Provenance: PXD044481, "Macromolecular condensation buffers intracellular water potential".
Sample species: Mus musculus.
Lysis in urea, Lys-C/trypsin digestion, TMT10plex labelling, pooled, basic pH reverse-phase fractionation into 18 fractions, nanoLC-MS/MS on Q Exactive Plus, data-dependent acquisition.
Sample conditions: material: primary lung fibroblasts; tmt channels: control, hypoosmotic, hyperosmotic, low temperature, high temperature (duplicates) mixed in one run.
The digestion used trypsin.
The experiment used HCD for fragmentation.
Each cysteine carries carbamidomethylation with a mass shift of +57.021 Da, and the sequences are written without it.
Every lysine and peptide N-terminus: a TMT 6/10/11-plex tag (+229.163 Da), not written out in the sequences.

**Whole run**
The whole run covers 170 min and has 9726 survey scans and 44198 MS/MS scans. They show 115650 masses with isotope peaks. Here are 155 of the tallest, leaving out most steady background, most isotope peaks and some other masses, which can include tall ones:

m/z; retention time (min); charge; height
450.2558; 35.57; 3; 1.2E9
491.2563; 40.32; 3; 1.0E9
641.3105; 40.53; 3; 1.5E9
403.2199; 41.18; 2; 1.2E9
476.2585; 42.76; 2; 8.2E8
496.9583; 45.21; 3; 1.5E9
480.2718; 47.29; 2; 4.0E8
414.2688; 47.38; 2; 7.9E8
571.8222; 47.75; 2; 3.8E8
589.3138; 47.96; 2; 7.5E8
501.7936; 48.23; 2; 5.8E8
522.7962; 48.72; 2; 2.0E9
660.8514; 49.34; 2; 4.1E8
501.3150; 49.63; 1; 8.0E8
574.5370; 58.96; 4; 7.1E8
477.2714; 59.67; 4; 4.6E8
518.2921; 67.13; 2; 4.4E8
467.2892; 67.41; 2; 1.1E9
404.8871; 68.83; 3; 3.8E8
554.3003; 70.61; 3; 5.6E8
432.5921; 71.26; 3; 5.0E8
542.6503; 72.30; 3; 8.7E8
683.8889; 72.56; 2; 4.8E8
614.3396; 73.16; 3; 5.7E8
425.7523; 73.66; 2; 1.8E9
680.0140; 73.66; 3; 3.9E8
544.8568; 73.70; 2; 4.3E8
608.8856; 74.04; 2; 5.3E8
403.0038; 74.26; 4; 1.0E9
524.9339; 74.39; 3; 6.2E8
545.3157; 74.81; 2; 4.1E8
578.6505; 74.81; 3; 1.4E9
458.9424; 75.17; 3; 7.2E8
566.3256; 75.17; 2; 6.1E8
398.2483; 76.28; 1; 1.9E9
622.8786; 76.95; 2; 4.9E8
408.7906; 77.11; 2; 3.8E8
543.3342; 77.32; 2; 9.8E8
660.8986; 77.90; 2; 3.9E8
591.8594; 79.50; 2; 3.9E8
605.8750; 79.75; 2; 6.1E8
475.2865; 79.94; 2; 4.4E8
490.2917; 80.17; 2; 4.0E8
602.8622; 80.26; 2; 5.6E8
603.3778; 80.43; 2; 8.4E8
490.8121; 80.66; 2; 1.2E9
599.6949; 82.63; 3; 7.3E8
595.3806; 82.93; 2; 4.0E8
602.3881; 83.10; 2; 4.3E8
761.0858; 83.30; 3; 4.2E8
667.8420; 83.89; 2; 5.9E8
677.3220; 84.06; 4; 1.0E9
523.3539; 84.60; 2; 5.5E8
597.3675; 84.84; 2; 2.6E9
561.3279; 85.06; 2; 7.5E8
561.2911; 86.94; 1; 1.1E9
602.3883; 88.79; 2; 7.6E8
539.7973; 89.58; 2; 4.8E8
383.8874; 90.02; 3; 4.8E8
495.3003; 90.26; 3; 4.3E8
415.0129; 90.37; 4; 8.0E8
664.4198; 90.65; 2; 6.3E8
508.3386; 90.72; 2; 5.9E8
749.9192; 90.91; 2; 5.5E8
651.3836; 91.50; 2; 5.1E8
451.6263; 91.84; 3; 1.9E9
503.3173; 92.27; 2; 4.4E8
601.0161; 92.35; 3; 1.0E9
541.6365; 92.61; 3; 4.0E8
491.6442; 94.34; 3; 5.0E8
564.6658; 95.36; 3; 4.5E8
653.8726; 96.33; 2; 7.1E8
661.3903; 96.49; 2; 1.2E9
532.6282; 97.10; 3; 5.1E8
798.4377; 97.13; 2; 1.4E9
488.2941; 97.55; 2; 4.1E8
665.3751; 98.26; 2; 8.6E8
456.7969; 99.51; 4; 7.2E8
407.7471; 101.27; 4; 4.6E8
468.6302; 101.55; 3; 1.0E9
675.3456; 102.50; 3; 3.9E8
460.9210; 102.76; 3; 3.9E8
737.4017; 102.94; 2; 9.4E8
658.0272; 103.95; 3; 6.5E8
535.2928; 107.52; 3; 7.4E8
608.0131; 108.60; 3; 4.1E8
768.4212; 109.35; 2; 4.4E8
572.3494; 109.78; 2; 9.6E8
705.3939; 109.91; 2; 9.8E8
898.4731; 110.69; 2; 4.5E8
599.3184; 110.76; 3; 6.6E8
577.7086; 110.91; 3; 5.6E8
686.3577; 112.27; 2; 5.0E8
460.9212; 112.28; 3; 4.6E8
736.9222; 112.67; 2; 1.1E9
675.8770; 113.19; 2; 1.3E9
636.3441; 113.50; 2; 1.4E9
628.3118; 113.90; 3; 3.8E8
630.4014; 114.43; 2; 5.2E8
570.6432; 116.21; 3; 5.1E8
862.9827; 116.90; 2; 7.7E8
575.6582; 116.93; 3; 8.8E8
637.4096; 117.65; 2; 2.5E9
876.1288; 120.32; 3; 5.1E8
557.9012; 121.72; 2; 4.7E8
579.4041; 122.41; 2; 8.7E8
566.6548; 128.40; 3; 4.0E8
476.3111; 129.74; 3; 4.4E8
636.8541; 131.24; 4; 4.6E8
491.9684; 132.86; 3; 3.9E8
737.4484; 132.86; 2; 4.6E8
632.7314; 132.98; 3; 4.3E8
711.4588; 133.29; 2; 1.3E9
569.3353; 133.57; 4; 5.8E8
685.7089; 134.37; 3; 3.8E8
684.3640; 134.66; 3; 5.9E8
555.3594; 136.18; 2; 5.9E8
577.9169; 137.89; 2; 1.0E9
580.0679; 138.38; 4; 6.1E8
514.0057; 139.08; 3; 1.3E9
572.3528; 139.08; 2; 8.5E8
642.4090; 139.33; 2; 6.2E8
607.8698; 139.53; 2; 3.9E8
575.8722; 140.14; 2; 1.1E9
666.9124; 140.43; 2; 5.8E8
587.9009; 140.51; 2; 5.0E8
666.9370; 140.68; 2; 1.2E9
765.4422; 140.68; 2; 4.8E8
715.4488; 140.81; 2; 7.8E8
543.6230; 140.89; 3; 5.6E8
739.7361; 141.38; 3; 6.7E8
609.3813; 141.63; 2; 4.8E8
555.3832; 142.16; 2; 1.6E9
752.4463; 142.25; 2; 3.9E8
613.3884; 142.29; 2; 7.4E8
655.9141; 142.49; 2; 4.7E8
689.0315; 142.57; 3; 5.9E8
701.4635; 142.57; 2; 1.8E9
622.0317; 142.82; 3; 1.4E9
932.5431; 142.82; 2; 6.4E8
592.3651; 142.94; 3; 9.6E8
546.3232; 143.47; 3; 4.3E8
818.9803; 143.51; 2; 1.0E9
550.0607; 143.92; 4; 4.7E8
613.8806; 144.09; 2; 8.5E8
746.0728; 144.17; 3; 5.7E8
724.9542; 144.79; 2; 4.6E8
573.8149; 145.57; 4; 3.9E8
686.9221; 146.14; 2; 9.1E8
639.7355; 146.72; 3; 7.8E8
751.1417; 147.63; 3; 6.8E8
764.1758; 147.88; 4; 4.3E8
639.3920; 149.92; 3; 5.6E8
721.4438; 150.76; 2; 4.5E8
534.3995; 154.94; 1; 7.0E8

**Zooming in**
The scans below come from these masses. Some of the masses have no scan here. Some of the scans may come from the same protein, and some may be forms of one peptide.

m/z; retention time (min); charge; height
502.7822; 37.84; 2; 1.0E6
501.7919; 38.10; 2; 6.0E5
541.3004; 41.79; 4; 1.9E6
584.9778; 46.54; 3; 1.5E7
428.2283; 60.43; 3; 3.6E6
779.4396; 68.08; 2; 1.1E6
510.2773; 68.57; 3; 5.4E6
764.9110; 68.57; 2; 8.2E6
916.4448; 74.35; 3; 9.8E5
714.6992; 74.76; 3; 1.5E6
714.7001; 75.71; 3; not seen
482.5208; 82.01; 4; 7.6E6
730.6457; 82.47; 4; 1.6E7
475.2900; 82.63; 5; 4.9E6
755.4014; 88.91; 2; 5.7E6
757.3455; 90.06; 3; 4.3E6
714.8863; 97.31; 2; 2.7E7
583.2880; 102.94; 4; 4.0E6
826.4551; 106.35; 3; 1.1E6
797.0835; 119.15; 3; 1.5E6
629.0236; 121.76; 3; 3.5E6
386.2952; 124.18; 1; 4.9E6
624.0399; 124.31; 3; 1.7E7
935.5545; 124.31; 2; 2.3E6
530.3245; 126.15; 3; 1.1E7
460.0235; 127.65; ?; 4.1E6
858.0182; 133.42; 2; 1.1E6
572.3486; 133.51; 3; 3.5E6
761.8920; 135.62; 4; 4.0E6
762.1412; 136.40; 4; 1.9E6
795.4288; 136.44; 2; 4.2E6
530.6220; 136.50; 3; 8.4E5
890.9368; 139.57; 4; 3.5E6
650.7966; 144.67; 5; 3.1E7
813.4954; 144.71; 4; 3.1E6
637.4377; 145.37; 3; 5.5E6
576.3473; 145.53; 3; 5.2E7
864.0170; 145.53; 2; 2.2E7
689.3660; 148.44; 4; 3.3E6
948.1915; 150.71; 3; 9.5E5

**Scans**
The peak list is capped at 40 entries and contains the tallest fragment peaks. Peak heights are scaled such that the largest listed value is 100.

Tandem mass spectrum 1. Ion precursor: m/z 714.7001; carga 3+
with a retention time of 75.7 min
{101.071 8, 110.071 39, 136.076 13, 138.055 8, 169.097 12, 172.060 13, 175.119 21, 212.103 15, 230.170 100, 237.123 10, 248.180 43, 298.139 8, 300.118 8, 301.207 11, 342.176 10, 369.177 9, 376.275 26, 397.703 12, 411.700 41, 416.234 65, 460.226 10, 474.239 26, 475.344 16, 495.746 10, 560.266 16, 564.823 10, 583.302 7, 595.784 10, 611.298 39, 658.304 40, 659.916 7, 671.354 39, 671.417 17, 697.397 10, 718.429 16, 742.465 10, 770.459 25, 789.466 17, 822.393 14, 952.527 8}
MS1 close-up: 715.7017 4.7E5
First choice: EDHPNPAEAYANEVK, probability 0.99
Annotation:
y1 +K 376.275
y2 +V 475.344
y4 +NE 718.429
y5 +A 789.466
y6 +Y 952.527
b2 +ED 474.239
b3 +H 611.298
b5 +PN 822.393
b5^2+ 411.700
b6^2+ +P 460.226
b7^2+ +A 495.746
b8^2+ +E 560.266
b9^2+ +A 595.784
a3 583.302
PAE internal 298.139
PAEA internal 369.177
Imm-H 110.071
Imm-Y 136.076
tag ion 230.170

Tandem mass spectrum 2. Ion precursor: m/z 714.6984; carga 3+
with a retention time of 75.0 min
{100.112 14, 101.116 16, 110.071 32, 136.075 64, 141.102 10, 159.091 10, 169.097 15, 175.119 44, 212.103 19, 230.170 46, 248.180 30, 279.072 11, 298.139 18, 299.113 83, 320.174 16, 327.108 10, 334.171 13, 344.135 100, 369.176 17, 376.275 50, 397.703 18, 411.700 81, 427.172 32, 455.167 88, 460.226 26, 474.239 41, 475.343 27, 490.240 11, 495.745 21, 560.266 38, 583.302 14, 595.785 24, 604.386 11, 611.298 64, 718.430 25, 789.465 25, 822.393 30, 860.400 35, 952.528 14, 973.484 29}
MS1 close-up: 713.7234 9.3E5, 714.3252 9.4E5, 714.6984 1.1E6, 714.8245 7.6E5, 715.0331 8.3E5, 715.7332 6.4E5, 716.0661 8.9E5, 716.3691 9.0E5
The same precursor as scan 1. Shared peaks include scan 1's b7^2+, b8^2+, b9^2+, y1, y2, y4, y5 and y6.
First choice: EDHPNPAEAYANEVK, probability 0.99
Annotation:
y1 +K 376.275
y2 +V 475.343
y3 +E 604.386
y4 +N 718.430
y5 +A 789.465
y6 +Y 952.528
b2 +ED 474.239
b3 +H 611.298
b5 +PN 822.393
b5^2+ 411.700
b6^2+ +P 460.226
b7^2+ +A 495.745
b8^2+ +E 560.266
b9^2+ +A 595.785
a3 583.302
PA-CO internal 141.102
PA internal 169.097
PN internal 212.103
PAE internal 298.139
PAEA internal 369.176
Imm-H 110.071
Imm-Y 136.075
tag ion 230.170

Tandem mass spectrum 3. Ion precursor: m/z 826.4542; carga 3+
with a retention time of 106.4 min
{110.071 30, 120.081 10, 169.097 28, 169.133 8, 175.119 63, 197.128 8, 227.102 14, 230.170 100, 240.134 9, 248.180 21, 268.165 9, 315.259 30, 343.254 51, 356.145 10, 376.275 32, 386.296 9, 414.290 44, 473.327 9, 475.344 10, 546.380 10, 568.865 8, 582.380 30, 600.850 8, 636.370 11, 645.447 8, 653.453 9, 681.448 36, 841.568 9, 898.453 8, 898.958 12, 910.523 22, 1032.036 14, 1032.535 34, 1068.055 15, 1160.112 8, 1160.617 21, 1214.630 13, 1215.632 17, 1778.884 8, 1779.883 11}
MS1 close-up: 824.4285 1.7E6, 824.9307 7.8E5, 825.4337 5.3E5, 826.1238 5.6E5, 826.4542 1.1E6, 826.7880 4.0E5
First choice: LAPAVPEEESSARPQFHILR as its M+1 isotope, probability 0.90
Annotation:
y1 +R 175.119
y7 910.523
y15^2+ 898.453
y18^2+ +PAV 1032.036
b1 +L 343.254
b2 +A 414.290
b4 +PA 582.380
b5 +V 681.448
y15-NH3 1778.884
a1 315.259
a2 386.296
a5 653.453
AP internal 169.097
VP-CO internal 169.133
VP internal 197.128
PE internal 227.102
APA internal 240.134
PAV internal 268.165
PEE internal 356.145
Imm-H 110.071
Imm-F 120.081
tag ion 230.170
y15^2+ M+1 898.958
y18^2+ M+1 1032.535
y15-NH3 M+1 1779.883

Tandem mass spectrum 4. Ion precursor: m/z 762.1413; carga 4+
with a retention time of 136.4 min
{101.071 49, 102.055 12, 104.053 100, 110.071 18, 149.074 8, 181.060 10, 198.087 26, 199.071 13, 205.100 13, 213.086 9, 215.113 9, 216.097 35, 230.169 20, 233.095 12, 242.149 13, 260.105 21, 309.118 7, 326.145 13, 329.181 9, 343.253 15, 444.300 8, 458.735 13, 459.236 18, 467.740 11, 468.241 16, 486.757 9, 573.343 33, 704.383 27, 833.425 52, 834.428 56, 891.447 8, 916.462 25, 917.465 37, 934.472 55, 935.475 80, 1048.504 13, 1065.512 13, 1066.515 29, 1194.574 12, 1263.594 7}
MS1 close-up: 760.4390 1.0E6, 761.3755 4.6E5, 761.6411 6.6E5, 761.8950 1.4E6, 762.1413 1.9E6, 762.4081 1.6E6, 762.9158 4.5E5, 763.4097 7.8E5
First choice: GDYWHSDTTPVDLEYPLLRPVGQR as its M+2 isotope, probability 0.50; else something unlisted, probability 0.50
Annotation:
Imm-Q 101.071
Imm-E 102.055
Imm-H 110.071
tag ion 230.169

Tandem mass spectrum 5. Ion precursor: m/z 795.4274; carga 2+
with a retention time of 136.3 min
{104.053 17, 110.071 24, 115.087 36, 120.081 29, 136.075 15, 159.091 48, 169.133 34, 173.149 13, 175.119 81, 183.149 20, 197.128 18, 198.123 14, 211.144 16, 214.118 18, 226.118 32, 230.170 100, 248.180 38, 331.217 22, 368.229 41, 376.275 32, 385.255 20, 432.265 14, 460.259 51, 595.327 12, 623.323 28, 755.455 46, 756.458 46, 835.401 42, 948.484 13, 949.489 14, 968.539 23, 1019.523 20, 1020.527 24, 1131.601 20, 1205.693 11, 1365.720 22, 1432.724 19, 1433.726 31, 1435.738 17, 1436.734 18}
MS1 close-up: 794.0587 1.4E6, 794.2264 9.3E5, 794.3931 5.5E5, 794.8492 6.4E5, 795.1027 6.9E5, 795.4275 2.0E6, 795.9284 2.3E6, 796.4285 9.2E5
First choice: TEYPDIAWPLR, probability 0.99
Annotation:
y1 +R 175.119
y3 +PL 385.255
y6 +IAW 755.455
b1 +T 331.217
b2 +E 460.259
b3 +Y 623.323
b5 +PD 835.401
b6 +I 948.484
b7 +A 1019.523
y3-NH3 368.229
a2 432.265
a3 595.327
Imm-Y 136.075
Imm-W 159.091
tag ion 230.170
b6 M+1 949.489
b7 M+1 1020.527

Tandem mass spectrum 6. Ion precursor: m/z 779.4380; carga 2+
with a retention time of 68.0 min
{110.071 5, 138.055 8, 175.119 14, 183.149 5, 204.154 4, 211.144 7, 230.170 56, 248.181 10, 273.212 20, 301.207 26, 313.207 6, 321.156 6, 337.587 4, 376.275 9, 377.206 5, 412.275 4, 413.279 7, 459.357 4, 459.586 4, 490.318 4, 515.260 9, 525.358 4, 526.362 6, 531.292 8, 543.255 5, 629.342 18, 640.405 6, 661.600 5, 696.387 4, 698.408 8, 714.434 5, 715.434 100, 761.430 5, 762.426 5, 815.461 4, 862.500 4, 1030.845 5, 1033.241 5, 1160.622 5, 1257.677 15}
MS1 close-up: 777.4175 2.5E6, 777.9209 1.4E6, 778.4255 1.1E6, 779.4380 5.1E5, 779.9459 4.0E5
First choice: APPSNFPQNK, probability 0.90
Annotation:
y1 +K 376.275
y2 +N 490.318
y4 +PQ 715.434
y5 +F 862.500
y8 +PSN 1160.622
y9 +P 1257.677
y9^2+ 629.342
b1 +A 301.207
b5 696.387
y4-NH3 698.408
a1 273.212
PPSNF internal 543.255
tag ion 230.170

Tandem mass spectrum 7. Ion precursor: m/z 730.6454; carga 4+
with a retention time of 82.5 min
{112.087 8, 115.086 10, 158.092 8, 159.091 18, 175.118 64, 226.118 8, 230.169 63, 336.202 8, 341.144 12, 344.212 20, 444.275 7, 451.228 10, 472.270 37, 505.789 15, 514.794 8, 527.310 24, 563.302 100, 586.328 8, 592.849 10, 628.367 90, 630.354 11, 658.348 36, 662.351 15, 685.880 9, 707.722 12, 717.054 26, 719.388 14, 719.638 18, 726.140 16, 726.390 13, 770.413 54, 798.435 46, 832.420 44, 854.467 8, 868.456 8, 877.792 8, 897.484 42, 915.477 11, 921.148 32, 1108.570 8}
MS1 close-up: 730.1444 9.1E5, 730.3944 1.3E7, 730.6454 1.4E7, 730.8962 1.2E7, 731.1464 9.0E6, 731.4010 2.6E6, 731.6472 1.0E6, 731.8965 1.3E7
First choice: NQWPVRDPTPQDAGKPSGPGSIR as its M+1 isotope, probability 0.99
Annotation:
y1 +R 175.118
y6 586.328
y8 +PS 770.413
y10^2+ +GK 592.849
y11^2+ +A 628.367
y12^2+ +D 685.880
y14^2+ +PQ 798.435
y16^2+ +PT 897.484
b1 +N 344.212
b2 +Q 472.270
b3 +W 658.348
b5 +PV 854.467
b6^2+ +R 505.789
b7^2+ +D 563.302
b9^2+ +PT 662.351
b12^2+ +PQD 832.420
b15^3+ +AGK 717.054
b21^3+ 877.792
b22^3+ +I 915.477
y1-NH3 158.092
b7-NH3 1108.570
a2 444.275
a3 630.354
prec-NH3^4+ 726.140
PQ internal 226.118
PQD internal 341.144
Imm-R-NH3 112.087
Imm-W 159.091
tag ion 230.169
prec-NH3^4+ M+1 726.390

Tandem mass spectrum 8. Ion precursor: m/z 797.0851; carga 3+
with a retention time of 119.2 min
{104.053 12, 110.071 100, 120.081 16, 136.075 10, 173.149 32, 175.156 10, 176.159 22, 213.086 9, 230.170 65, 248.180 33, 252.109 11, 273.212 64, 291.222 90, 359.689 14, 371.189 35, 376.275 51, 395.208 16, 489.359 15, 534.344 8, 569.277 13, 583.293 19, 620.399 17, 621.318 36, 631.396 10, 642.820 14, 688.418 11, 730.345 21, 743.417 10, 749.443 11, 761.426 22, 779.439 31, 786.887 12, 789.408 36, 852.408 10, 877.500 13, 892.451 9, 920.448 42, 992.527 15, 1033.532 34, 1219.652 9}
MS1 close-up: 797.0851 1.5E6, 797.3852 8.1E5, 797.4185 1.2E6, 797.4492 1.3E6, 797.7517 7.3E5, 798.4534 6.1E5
First choice: YNNPAMLHNIDQEMLK, probability 0.99
Annotation:
y1 +K 376.275
y2 +L 489.359
y3 +M 620.399
y4 +E 749.443
y5 +Q 877.500
y6 +D 992.527
y8 +NI 1219.652
b3 +YNN 621.318
b5 +PA 789.408
b6 +M 920.448
b7 +L 1033.532
b9^2+ +HN 642.820
a6 892.451
HN internal 252.109
Imm-M 104.053
Imm-H 110.071
Imm-Y 136.075
tag ion 230.170

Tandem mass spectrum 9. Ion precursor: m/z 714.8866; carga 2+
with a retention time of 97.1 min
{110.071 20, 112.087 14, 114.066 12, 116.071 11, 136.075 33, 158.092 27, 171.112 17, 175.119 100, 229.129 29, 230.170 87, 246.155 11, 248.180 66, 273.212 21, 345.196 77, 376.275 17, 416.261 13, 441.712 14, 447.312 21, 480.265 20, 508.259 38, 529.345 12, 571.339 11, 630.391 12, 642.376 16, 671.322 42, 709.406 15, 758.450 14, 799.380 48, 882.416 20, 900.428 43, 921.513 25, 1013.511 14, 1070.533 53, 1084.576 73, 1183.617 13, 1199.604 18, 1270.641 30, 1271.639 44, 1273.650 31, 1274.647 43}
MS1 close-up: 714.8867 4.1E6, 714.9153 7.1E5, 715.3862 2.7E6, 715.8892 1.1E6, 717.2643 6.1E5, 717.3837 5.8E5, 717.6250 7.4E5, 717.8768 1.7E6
First choice: DYYQTLGLAR, probability 0.99
Annotation:
y1 +R 175.119
y2 +A 246.155
y4 +GL 416.261
y5 +L 529.345
y6 +T 630.391
y7 +Q 758.450
y8 +Y 921.513
y9 +Y 1084.576
b1 +D 345.196
b2 +Y 508.259
b3 +Y 671.322
b4 +Q 799.380
b5 +T 900.428
b6 +L 1013.511
b7 +G 1070.533
b8 +L 1183.617
y1-NH3 158.092
y2-NH3 229.129
b5-H2O 882.416
a2 480.265
LG internal 171.112
Imm-R-NH3 112.087
Imm-Y 136.075
tag ion 230.170

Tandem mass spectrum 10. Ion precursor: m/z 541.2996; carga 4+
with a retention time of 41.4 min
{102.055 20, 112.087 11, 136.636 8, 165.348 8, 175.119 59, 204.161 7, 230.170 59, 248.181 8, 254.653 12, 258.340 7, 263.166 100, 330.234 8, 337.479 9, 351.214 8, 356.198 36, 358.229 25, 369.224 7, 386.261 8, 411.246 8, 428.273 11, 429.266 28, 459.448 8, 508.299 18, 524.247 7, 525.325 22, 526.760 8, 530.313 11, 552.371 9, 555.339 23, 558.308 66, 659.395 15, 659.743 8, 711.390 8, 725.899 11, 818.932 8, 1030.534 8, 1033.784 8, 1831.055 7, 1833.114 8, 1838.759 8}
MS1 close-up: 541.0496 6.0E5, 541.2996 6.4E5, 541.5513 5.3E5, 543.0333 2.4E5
First choice: QAEPPKPEDGEPPRR as its M+1 isotope, probability 0.99
Annotation:
y1 +R 175.119
y3 +PR 428.273
y4 +P 525.325
y4^2+ 263.166
y6 +GE 711.390
y6^2+ 356.198
y9^2+ +PED 526.760
b1 +Q 358.229
b2 +A 429.266
b3 +E 558.308
b6^2+ +PPK 555.339
b9^2+ +PED 725.899
b11^2+ +GE 818.932
y3-NH3 411.246
y4-NH3 508.299
y4-NH3^2+ 254.653
a1 330.234
a3 530.313
PPR internal 351.214
PPK internal 552.371
Imm-E 102.055
Imm-R-NH3 112.087
tag ion 230.170

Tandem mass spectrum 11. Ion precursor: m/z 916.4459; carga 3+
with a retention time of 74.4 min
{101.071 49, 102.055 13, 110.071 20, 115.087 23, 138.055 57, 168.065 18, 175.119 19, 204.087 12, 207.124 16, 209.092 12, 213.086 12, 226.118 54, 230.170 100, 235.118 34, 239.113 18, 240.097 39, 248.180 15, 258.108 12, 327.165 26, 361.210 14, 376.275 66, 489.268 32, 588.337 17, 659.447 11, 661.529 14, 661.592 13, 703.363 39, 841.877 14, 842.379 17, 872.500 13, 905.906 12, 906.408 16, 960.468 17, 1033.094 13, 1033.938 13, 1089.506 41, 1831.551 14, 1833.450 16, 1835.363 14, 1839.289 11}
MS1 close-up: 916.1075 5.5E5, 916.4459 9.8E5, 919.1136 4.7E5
First choice: not identified

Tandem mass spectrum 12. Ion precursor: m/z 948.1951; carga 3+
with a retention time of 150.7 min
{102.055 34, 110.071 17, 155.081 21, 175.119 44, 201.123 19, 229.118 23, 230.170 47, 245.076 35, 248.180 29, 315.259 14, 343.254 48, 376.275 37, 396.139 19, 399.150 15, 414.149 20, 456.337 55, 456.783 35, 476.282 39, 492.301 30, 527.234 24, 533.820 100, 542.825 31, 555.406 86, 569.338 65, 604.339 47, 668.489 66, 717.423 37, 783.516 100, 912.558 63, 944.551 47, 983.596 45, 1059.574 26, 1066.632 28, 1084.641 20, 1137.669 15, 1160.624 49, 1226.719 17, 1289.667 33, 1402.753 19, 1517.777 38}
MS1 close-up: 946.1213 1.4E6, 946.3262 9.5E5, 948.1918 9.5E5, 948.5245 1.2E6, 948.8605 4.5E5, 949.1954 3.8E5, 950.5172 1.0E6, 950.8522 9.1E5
First choice: ILVLDEATAAVDLETDNLIQSTIR, probability 0.99
Annotation:
y1 +R 175.119
y4 +STI 476.282
y5 +Q 604.339
y6 +I 717.423
y8 +NL 944.551
y9 +D 1059.574
y10 +T 1160.624
y11 +E 1289.667
y12 +L 1402.753
y13 +D 1517.777
b1 +I 343.254
b2 +L 456.337
b3 +V 555.406
b4 +L 668.489
b5 +D 783.516
b6 +E 912.558
b7 +A 983.596
b8 +T 1084.641
b10 +AA 1226.719
b8-H2O 1066.632
b9-H2O 1137.669
a1 315.259
LD-CO internal 201.123
LD internal 229.118
DE internal 245.076
Imm-E 102.055
tag ion 230.170

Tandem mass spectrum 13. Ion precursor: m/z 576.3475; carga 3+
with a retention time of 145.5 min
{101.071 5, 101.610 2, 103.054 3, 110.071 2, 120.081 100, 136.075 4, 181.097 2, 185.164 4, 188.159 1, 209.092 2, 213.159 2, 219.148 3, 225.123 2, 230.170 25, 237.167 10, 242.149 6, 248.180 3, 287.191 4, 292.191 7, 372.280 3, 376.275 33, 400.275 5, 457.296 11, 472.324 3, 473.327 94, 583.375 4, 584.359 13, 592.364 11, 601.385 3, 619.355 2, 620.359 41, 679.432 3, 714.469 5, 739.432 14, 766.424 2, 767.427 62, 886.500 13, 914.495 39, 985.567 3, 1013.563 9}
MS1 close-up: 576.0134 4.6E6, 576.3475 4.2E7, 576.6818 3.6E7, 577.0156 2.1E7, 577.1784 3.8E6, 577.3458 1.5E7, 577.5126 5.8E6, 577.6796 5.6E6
First choice: GIGYFFVLQPK, probability 0.99
Annotation:
y1 +K 376.275
y2 +P 473.327
y2^2+ 237.167
y3 +Q 601.385
y4 +L 714.469
b1 +G 287.191
b2 +I 400.275
b3 +G 457.296
b4 +Y 620.359
b5 +F 767.427
b6 +F 914.495
b7 +V 1013.563
y3-H2O 583.375
y3-NH3 584.359
a2 372.280
a4 592.364
a5 739.432
a6 886.500
a7 985.567
VL-CO internal 185.164
VL internal 213.159
LQ internal 242.149
Imm-Q 101.071
Imm-F 120.081
Imm-Y 136.075
tag ion 230.170

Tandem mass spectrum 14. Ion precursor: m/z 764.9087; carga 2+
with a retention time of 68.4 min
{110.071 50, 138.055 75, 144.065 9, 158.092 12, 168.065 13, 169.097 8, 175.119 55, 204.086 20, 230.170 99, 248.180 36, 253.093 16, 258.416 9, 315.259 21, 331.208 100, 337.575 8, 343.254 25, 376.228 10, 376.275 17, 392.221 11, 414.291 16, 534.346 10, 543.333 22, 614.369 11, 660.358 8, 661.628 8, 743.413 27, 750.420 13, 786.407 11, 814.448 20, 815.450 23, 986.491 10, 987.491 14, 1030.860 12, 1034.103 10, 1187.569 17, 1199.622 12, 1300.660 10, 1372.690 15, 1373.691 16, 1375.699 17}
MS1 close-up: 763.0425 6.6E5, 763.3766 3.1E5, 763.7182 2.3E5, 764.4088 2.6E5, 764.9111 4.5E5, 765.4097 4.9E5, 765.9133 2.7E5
First choice: LAEAEAPATDGVR, probability 0.99
Annotation:
y1 +R 175.119
y3 +GV 331.208
y8 786.407
y10 +AE 986.491
b1 +L 343.254
b2 +A 414.291
b3 +E 543.333
b4 +A 614.369
b5 +E 743.413
b6 +A 814.448
y1-NH3 158.092
a1 315.259
tag ion 230.170

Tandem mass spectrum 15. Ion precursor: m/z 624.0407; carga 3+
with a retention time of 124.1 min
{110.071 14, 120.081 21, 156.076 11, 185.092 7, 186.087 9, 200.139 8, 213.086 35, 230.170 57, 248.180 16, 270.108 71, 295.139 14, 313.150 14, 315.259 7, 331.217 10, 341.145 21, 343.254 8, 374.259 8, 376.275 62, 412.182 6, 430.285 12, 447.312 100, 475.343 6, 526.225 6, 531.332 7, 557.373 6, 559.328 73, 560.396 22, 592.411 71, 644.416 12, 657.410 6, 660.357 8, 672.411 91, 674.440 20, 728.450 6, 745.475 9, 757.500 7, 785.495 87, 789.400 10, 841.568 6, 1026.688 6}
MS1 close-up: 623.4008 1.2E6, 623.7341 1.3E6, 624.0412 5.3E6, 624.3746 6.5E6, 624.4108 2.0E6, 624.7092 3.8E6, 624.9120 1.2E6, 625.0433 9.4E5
First choice: TVELLPDGAANLAK, probability 0.99
Annotation:
y1 +K 376.275
y2 +A 447.312
y3 +L 560.396
y4 +N 674.440
y5 +A 745.475
b1 +T 331.217
b2 +V 430.285
b3 +E 559.328
b4 +L 672.411
b5 +L 785.495
y4-NH3 657.410
y5-NH3 728.450
a3 531.332
a4 644.416
a5 757.500
PD-CO internal 185.092
AN internal 186.087
PD internal 213.086
PDG internal 270.108
PDGA internal 341.145
PDGAA internal 412.182
PDGAAN internal 526.225
tag ion 230.170

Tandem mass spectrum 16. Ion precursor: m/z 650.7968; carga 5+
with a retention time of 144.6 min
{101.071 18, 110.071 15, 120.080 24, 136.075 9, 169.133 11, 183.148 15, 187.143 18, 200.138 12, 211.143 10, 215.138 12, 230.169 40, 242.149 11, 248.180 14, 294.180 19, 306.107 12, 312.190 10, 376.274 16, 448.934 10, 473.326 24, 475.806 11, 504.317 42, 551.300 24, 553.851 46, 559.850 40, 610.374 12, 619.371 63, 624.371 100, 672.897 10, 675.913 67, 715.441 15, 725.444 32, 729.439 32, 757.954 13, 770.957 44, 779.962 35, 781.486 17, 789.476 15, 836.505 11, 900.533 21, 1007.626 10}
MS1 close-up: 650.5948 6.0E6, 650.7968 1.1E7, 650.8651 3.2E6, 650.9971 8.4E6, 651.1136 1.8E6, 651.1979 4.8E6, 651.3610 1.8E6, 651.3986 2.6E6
First choice: SFSPLKEPLTIQVLMVGHALRPK as its M+1 isotope, probability 0.99
Annotation:
y1 +K 376.274
y2 +P 473.326
y6^2+ 475.806
y7 +G 1007.626
y7^2+ 504.317
y8^2+ +V 553.851
y9^2+ +M 619.371
y10^2+ +L 675.913
y11^2+ +V 725.444
y12^2+ +Q 789.476
b3 +SFS 551.300
b6^2+ +PLK 559.850
b7^2+ +E 624.371
b8^2+ +P 672.897
b9^2+ +L 729.439
b10^2+ +T 779.962
b11^2+ +I 836.505
b12^2+ +Q 900.533
b10-H2O^2+ 770.957
PL-CO internal 183.148
LT-CO internal 187.143
PL internal 211.143
LT internal 215.138
IQ internal 242.149
PLT-H2O internal 294.180
PLT internal 312.190
Imm-Q 101.071
Imm-H 110.071
Imm-F 120.080
tag ion 230.169

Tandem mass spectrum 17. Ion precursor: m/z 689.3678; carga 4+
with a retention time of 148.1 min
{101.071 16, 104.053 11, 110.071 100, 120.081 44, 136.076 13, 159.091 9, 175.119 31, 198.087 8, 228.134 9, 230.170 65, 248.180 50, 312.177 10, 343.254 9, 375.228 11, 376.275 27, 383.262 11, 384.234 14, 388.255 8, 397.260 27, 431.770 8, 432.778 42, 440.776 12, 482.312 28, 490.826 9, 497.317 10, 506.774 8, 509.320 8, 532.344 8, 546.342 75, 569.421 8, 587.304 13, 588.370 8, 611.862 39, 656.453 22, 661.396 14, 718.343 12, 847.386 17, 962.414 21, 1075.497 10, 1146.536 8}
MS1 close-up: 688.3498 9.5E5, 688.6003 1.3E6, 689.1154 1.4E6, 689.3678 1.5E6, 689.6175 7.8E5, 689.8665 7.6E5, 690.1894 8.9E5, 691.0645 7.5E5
First choice: LILSHAVQMVQSAALDEMFQHR as its M+1 isotope, probability 0.99
Annotation:
y1 +R 175.119
y2 +H 312.177
y4 +FQ 587.304
y5 +M 718.343
y6 +E 847.386
y7 +D 962.414
y8 +L 1075.497
y9 +A 1146.536
b1 +L 343.254
b3 +IL 569.421
b4 +S 656.453
b5^2+ +H 397.260
b6^2+ +A 432.778
b7^2+ +V 482.312
b8^2+ +Q 546.342
b9^2+ +M 611.862
b10^2+ +V 661.396
b5-H2O^2+ 388.255
VQ internal 228.134
Imm-Q 101.071
Imm-M 104.053
Imm-H 110.071
Imm-F 120.081
tag ion 230.170

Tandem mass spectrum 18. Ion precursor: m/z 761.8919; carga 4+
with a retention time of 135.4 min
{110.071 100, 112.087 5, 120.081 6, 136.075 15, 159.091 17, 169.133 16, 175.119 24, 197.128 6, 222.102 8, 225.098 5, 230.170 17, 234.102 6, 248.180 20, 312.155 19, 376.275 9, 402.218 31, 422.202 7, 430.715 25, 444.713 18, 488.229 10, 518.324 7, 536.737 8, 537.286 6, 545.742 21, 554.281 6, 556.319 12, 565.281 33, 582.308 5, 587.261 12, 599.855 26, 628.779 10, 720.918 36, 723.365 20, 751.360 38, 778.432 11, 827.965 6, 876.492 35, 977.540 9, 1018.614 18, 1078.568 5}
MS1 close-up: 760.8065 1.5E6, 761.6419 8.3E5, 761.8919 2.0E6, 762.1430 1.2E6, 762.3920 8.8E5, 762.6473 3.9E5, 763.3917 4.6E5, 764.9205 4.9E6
First choice: GDYWHSDTTPVDLEYPLLRPVGQR as its M+1 isotope, probability 0.99
Annotation:
y1 +R 175.119
y5 556.319
y9^2+ 518.324
y10^2+ +Y 599.855
y12^2+ +LE 720.918
y13^2+ +D 778.432
y14^2+ +V 827.965
y15^2+ +P 876.492
y17^2+ +TT 977.540
y19^2+ +SD 1078.568
b2 +GD 402.218
b3 +Y 565.281
b4 +W 751.360
b5^2+ +H 444.713
b6^2+ +S 488.229
b7^2+ +D 545.742
y9-NH3 1018.614
b7-H2O^2+ 536.737
b8-H2O^2+ 587.261
a3 537.286
a4 723.365
PV-CO internal 169.133
PV internal 197.128
HS internal 225.098
PVD internal 312.155
PVDLE internal 554.281
Imm-H 110.071
Imm-R-NH3 112.087
Imm-Y 136.075
Imm-W 159.091
tag ion 230.170

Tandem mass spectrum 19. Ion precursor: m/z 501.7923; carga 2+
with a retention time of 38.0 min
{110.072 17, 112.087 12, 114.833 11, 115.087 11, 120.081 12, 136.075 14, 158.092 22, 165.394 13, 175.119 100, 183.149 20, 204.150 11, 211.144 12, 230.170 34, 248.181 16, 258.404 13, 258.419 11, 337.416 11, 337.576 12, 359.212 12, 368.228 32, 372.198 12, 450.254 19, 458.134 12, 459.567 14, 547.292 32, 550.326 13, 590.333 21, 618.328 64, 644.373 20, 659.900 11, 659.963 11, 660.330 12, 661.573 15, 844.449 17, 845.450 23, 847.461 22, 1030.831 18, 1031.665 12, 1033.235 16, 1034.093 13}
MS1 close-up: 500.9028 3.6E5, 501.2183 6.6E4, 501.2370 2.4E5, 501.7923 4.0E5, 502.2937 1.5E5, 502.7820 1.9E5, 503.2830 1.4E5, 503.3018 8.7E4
First choice: unidentified

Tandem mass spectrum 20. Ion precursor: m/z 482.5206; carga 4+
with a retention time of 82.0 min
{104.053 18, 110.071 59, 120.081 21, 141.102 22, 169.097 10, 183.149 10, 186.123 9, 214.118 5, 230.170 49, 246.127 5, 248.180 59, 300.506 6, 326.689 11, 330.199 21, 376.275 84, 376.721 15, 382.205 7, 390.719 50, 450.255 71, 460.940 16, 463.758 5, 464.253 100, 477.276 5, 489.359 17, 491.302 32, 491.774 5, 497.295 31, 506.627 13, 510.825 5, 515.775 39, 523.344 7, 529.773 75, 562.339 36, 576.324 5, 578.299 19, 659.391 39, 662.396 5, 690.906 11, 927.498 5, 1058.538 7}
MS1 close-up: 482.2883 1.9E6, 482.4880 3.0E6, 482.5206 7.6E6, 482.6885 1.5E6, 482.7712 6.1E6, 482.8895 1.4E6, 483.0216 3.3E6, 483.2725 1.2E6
First choice: RHEQFMPIPADK, probability 0.99
Annotation:
y1 +K 376.275
y2 +D 491.302
y3 +A 562.339
y4 +P 659.391
y4^2+ 330.199
b3^2+ +RHE 326.689
b4^2+ +Q 390.719
b5 +F 927.498
b5^2+ 464.253
b6 +M 1058.538
b6^2+ 529.773
b7^2+ +P 578.299
b4-NH3^2+ 382.205
PA-CO internal 141.102
PA internal 169.097
Imm-M 104.053
Imm-H 110.071
Imm-F 120.081
tag ion 230.170

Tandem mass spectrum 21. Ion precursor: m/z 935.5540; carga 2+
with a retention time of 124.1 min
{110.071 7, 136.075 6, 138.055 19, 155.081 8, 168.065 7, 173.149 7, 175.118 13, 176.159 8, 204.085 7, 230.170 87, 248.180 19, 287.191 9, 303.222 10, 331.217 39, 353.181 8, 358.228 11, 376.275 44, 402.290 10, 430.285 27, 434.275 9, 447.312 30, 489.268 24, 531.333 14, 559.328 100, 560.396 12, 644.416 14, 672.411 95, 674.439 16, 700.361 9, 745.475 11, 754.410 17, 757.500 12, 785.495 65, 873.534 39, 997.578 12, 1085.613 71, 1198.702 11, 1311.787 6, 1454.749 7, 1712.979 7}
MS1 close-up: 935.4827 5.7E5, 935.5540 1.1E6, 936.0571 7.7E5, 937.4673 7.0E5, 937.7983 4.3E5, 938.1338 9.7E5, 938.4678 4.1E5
The same neutral mass as scan 15, in a different charge state and at about the same time. The peaks in common include scan 15's b3, b4, b5, y1, y2, y3, y4 and y5.
First choice: TVELLPDGAANLAK, probability 0.99
Annotation:
y1 +K 376.275
y2 +A 447.312
y3 +L 560.396
y4 +N 674.439
y5 +A 745.475
y7 +GA 873.534
y9 +PD 1085.613
y10 +L 1198.702
y11 +L 1311.787
b1 +T 331.217
b2 +V 430.285
b3 +E 559.328
b4 +L 672.411
b5 +L 785.495
b7 +PD 997.578
a1 303.222
a2 402.290
a3 531.333
a4 644.416
a5 757.500
tag ion 230.170

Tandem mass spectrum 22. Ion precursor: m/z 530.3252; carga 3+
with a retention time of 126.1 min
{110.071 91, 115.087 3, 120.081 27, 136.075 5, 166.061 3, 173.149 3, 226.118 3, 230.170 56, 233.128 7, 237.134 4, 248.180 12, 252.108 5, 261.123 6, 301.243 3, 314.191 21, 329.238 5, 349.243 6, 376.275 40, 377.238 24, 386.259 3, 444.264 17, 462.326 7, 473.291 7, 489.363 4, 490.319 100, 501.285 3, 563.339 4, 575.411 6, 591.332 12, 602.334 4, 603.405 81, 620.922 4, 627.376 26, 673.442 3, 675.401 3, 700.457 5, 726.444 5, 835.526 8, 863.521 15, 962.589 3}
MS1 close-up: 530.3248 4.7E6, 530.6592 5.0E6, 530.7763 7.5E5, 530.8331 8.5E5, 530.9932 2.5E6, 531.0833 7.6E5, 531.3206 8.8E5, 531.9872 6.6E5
First choice: FLLPYVHNK, probability 0.99
Annotation:
y1 +K 376.275
y3 +HN 627.376
y3^2+ 314.191
y4 +V 726.444
b1 +F 377.238
b2 +L 490.319
b3 +L 603.405
b4 +P 700.457
b5 +Y 863.521
b6 +V 962.589
y2-NH3 473.291
a1 349.243
a2 462.326
a3 575.411
a5 835.526
PY-CO internal 233.128
VH internal 237.134
HN internal 252.108
PY internal 261.123
Imm-H 110.071
Imm-F 120.081
Imm-Y 136.075
tag ion 230.170

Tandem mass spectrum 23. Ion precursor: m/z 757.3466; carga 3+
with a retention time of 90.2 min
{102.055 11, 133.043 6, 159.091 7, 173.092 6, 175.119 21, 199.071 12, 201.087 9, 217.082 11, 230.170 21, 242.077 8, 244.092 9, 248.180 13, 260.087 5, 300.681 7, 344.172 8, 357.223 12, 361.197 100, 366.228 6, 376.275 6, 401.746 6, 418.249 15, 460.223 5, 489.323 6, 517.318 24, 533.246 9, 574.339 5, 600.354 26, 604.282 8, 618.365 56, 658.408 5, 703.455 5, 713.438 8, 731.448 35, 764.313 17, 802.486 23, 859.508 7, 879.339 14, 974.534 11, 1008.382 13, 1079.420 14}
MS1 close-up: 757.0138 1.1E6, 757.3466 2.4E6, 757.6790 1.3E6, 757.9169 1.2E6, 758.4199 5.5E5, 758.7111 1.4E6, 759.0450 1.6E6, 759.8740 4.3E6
First choice: STVTLAGDSEAEDCAGDWR as its M+1 isotope, probability 0.99
Annotation:
y1 +R 175.119
y2 +W 361.197
y4 +GD 533.246
y5 +A 604.282
y6 +C 764.313
y7 +D 879.339
y8 +E 1008.382
y9 +A 1079.420
b2 +ST 418.249
b3 +V 517.318
b4 +T 618.365
b5 +L 731.448
b6 +A 802.486
b7 +G 859.508
b8 +D 974.534
y2-NH3 344.172
b4-H2O 600.354
b5-H2O 713.438
a3 489.323
a5 703.455
EA-CO internal 173.092
SE-H2O internal 199.071
EA internal 201.087
SE internal 217.082
GDS-H2O internal 242.077
AGD internal 244.092
GDS internal 260.087
Imm-E 102.055
Imm-C(cam) 133.043
Imm-W 159.091
tag ion 230.170

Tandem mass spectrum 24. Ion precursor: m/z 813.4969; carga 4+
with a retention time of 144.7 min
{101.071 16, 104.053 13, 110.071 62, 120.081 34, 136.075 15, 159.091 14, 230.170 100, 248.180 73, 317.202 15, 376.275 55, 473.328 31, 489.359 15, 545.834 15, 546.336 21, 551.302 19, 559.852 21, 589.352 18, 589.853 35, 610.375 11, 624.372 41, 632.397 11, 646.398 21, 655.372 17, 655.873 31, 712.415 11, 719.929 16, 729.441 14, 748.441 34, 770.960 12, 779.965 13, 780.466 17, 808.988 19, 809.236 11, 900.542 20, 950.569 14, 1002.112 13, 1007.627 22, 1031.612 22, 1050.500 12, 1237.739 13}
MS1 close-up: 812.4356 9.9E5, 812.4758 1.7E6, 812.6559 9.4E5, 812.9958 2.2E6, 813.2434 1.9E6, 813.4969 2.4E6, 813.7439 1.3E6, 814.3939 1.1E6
First choice: SFSPLKEPLTIQVLMVGHALRPK as its M+2 isotope, probability 0.98
Annotation:
y1 +K 376.275
y2 +P 473.328
y7 1007.627
y9 +MV 1237.739
b1 +S 317.202
b3 +FS 551.302
b6^2+ +PLK 559.852
b7^2+ +E 624.372
b9^2+ +PL 729.441
b10^2+ +T 779.965
b12^2+ +IQ 900.542
b10-H2O^2+ 770.960
Imm-Q 101.071
Imm-M 104.053
Imm-H 110.071
Imm-F 120.081
tag ion 230.170
b10^2+ M+1 780.466

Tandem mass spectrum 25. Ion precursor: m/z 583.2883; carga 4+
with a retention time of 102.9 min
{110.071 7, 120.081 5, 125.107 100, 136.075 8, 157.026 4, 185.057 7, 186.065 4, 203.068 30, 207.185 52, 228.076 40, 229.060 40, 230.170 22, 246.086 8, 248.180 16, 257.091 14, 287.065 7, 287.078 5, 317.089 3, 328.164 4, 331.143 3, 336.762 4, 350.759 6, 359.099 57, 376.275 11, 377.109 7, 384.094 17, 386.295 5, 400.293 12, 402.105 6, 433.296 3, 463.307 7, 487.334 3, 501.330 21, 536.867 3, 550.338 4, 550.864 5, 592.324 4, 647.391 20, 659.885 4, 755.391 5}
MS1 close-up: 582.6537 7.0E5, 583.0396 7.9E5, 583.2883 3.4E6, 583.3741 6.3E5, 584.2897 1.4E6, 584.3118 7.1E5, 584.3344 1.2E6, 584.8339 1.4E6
First choice: unknown

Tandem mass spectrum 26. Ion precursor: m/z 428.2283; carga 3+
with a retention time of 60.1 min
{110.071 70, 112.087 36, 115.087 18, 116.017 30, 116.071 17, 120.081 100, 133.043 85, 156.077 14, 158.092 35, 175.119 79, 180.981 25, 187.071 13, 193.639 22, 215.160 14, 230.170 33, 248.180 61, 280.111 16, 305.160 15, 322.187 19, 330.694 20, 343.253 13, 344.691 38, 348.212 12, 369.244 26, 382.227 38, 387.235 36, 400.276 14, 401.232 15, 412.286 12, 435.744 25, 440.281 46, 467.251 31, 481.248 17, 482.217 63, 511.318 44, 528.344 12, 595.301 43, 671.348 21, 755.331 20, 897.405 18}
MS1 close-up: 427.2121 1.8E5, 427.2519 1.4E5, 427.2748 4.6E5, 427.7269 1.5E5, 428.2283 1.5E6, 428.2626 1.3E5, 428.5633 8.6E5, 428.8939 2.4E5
First choice: RAACLCFR, probability 0.99
Annotation:
y1 +R 175.119
y2 +F 322.187
y3 +C 482.217
y4 +L 595.301
y5 +C 755.331
y7 +AA 897.405
b1^2+ +R 193.639
b3 +AA 528.344
b4^2+ +C 344.691
b5^2+ +L 401.232
b6^2+ +C 481.248
y1-NH3 158.092
y2-NH3 305.160
b2-NH3 440.281
b3-NH3 511.318
b4-NH3 671.348
Imm-R-NH3 112.087
Imm-F 120.081
Imm-C(cam) 133.043
tag ion 230.170

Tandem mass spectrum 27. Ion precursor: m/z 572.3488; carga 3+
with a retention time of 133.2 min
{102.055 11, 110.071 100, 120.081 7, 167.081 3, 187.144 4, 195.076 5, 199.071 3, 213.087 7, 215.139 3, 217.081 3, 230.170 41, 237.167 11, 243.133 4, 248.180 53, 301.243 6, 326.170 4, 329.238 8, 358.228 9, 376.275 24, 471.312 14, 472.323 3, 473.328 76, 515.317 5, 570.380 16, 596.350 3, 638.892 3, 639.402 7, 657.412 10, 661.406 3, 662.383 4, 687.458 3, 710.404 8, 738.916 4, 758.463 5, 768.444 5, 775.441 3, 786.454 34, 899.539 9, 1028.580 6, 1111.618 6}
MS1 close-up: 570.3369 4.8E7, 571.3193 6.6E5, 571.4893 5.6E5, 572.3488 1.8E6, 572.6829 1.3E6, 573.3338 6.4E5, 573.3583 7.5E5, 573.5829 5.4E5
First choice: QLVSELETLPK, probability 0.99
Annotation:
y1 +K 376.275
y2 +P 473.328
y2^2+ 237.167
y4 +TL 687.458
b1 +Q 358.228
b2 +L 471.312
b3 +V 570.380
b4 +S 657.412
b5 +E 786.454
b6 +L 899.539
b7 +E 1028.580
b4-H2O 639.402
b5-H2O 768.444
b8-H2O 1111.618
a5 758.463
TL-CO internal 187.144
SE-H2O internal 199.071
TL internal 215.139
SE internal 217.081
EL internal 243.133
Imm-E 102.055
tag ion 230.170

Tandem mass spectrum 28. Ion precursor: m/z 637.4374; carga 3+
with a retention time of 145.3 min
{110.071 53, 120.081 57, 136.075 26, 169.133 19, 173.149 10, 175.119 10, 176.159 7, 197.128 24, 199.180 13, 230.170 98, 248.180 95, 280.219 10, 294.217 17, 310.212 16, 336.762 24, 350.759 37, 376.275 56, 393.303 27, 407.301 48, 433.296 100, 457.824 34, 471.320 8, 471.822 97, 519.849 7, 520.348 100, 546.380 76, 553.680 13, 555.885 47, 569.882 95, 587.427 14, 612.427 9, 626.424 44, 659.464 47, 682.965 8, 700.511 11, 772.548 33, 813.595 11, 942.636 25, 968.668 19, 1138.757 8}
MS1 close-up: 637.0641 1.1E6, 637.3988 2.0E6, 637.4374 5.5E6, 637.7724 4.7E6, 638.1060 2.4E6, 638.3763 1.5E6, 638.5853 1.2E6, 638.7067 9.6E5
First choice: KQPLRGIGILK, probability 0.85; else something unlisted, probability 0.15
Annotation:
y1 +K 376.275
y4 +GIL 659.464
y5 +I 772.548
b1 +K 587.427
b1^2+ 294.217
b7^2+ 626.424
tag ion 230.170

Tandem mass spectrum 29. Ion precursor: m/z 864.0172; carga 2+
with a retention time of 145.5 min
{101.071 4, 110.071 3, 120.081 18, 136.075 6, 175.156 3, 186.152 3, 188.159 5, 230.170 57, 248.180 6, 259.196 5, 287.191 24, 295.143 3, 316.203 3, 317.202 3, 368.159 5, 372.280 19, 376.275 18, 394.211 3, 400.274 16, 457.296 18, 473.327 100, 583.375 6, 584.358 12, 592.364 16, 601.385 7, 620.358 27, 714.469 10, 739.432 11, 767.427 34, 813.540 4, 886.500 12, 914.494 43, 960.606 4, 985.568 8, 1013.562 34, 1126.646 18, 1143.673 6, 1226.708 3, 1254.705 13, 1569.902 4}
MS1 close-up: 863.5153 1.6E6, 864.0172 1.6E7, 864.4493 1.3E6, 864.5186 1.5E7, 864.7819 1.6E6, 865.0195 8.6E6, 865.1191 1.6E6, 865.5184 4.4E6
Same neutral mass as scan 13, in a different charge state and at about the same time. Shared peaks include that scan's b4, b5, b6, b7, y1, y2, y3 and y4.
First choice: GIGYFFVLQPK, probability 0.99
Annotation:
y1 +K 376.275
y2 +P 473.327
y3 +Q 601.385
y4 +L 714.469
y5 +V 813.540
y6 +F 960.606
b1 +G 287.191
b2 +I 400.274
b3 +G 457.296
b4 +Y 620.358
b5 +F 767.427
b6 +F 914.494
b7 +V 1013.562
b8 +L 1126.646
b9 +Q 1254.705
y3-H2O 583.375
y3-NH3 584.358
a1 259.196
a2 372.280
a4 592.364
a5 739.432
a6 886.500
a7 985.568
a9 1226.708
FF internal 295.143
GYF internal 368.159
FFV internal 394.211
Imm-Q 101.071
Imm-F 120.081
Imm-Y 136.075
tag ion 230.170

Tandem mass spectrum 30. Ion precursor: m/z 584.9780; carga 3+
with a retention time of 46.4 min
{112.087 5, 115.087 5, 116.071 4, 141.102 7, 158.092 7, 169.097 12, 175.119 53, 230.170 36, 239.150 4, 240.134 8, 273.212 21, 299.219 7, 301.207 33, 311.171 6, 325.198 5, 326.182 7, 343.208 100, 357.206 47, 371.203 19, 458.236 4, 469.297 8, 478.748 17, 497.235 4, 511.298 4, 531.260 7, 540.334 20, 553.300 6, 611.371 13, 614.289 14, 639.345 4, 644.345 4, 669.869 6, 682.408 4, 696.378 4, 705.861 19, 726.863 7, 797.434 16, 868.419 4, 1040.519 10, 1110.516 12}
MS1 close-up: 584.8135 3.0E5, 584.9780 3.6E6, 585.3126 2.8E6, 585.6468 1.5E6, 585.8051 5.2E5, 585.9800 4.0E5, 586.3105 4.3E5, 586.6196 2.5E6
First choice: APAAAADAGDVRDPAR, probability 0.99
Annotation:
y1 +R 175.119
y3 +PA 343.208
y4 +D 458.236
y6^2+ +VR 357.206
y9^2+ +AGD 478.748
y15^2+ 726.863
b1 +A 301.207
b3 +PA 469.297
b4 +A 540.334
b5 +A 611.371
b6 +A 682.408
b7 +D 797.434
b10 +AGD 1040.519
b13^2+ +VRD 705.861
y1-NH3 158.092
y3-H2O 325.198
y3-NH3 326.182
y6-NH3 696.378
y8-NH3 868.419
b12-H2O^2+ 639.345
a1 273.212
PA-CO internal 141.102
PA internal 169.097
PAA internal 240.134
PAAA internal 311.171
DVR internal 371.203
PAAAAD internal 497.235
Imm-R-NH3 112.087
tag ion 230.170

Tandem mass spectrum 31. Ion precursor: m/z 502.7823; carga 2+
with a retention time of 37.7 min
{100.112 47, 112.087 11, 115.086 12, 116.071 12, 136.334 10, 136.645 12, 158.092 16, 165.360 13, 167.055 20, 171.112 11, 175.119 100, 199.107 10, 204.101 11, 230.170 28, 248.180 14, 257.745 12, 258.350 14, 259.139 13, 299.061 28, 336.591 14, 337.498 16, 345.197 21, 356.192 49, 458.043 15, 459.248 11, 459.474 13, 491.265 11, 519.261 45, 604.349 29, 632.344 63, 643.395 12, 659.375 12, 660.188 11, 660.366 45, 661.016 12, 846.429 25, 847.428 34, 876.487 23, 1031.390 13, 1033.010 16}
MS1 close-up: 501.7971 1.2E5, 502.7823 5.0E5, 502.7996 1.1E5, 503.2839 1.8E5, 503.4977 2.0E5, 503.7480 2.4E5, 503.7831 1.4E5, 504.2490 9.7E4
First choice: DSSLPTR, probability 0.90
Annotation:
y1 +R 175.119
y6 660.366
b1 +D 345.197
b3 +SS 519.261
b4 +L 632.344
y1-NH3 158.092
y2-NH3 259.139
y3-NH3 356.192
a3 491.265
a4 604.349
PT-CO internal 171.112
PT internal 199.107
Imm-R-NH3 112.087
tag ion 230.170

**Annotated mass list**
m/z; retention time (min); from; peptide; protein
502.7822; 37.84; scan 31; DSSLPTR; Prrc2c
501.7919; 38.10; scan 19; not assigned; -
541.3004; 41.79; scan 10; QAEPPKPEDGEPPRR as its M+1 isotope; Prrc2c
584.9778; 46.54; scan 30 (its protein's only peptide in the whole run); APAAAADAGDVRDPAR; Uncharacterized protein C1orf198 homolog (Q8C3W1) (rests on one peptide)
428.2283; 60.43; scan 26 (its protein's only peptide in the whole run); RAACLCFR; Nudt3 (or a close relative) (rests on one peptide)
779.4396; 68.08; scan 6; APPSNFPQNK; Ripk2
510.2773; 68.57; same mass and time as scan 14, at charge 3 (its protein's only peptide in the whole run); LAEAEAPATDGVR; Shroom2 (rests on one peptide)
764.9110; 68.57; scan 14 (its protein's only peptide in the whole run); LAEAEAPATDGVR; Shroom2 (rests on one peptide)
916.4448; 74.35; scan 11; not assigned; -
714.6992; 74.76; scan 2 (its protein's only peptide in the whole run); EDHPNPAEAYANEVK; Phykpl (rests on one peptide)
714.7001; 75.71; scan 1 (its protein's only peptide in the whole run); EDHPNPAEAYANEVK; Phykpl (rests on one peptide)
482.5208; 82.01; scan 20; RHEQFMPIPADK; Prrc2c
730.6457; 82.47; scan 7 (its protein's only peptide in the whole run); NQWPVRDPTPQDAGKPSGPGSIR as its M+1 isotope; Adamts1 (rests on one peptide)
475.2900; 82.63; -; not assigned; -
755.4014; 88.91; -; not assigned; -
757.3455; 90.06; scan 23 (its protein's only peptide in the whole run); STVTLAGDSEAEDCAGDWR as its M+1 isotope; Shroom2 (rests on one peptide)
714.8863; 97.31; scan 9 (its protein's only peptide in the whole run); DYYQTLGLAR; Dnajb1 (rests on one peptide)
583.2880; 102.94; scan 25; not assigned; -
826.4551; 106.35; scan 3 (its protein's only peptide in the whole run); LAPAVPEEESSARPQFHILR as its M+1 isotope; Adamts1 (rests on one peptide)
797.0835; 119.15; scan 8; YNNPAMLHNIDQEMLK; Cops3
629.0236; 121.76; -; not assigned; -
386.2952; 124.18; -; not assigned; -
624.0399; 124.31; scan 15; TVELLPDGAANLAK; Ccdc22
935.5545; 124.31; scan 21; TVELLPDGAANLAK; Ccdc22
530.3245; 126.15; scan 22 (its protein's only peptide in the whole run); FLLPYVHNK; Ptar1 (rests on one peptide)
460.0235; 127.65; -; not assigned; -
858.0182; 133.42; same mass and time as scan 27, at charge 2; QLVSELETLPK; Ccdc22
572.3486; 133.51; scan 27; QLVSELETLPK; Ccdc22
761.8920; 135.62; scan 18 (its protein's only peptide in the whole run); GDYWHSDTTPVDLEYPLLRPVGQR as its M+1 isotope; Shroom2 (rests on one peptide)
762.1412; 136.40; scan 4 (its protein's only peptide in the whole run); GDYWHSDTTPVDLEYPLLRPVGQR as its M+2 isotope (uncertain); Shroom2, if the peptide is right (rests on one peptide)
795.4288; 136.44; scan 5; TEYPDIAWPLR; Ripk2
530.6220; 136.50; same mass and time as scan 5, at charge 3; TEYPDIAWPLR; Ripk2
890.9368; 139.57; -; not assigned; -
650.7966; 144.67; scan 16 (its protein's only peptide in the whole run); SFSPLKEPLTIQVLMVGHALRPK as its M+1 isotope; Adamts1 (rests on one peptide)
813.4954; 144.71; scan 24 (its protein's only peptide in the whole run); SFSPLKEPLTIQVLMVGHALRPK as its M+2 isotope; Adamts1 (rests on one peptide)
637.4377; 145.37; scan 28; KQPLRGIGILK; Cops3
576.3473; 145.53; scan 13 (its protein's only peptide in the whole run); GIGYFFVLQPK; Adamts1 (rests on one peptide)
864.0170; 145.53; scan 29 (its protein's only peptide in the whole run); GIGYFFVLQPK; Adamts1 (rests on one peptide)
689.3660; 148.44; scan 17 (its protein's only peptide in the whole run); LILSHAVQMVQSAALDEMFQHR as its M+1 isotope; Ulk1 (rests on one peptide)
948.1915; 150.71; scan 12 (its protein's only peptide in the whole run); ILVLDEATAAVDLETDNLIQSTIR; Abcc1 (rests on one peptide)

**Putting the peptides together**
- Scans 3, 7, 13, 16, 24 and 29: 4 peptides of A disintegrin and metalloproteinase with thrombospondin motifs 1 (Adamts1, P97857). These scans cover residues 176-195, 228-250, 667-677 and 814-836 of its 968 residues.
- Scans 5 and 6: 2 peptides of Receptor-interacting serine/threonine-protein kinase 2 (Ripk2, P58801). These scans cover residues 111-121 and 528-537 of its 539 residues.
- Scans 8 and 28: 2 peptides of COP9 signalosome complex subunit 3 (Cops3, O88543). These scans cover residues 115-125 and 367-382 of its 423 residues.
- Scans 10, 20 and 31: 3 peptides of Protein PRRC2C (Prrc2c, Q3TLH4). These scans cover residues 1135-1141 and 1352-1377 of its 2846 residues.
- Scans 14, 18 and 23: 3 peptides of Protein Shroom2 (Shroom2, A2ALU4). These scans cover residues 13-25, 515-538 and 668-686 of its 1481 residues. Scan 4 may belong here too.
- Scans 15, 21 and 27: 2 peptides of Coiled-coil domain-containing protein 22 (Ccdc22, Q9JIG7). These scans cover residues 389-402 and 476-486 of its 627 residues.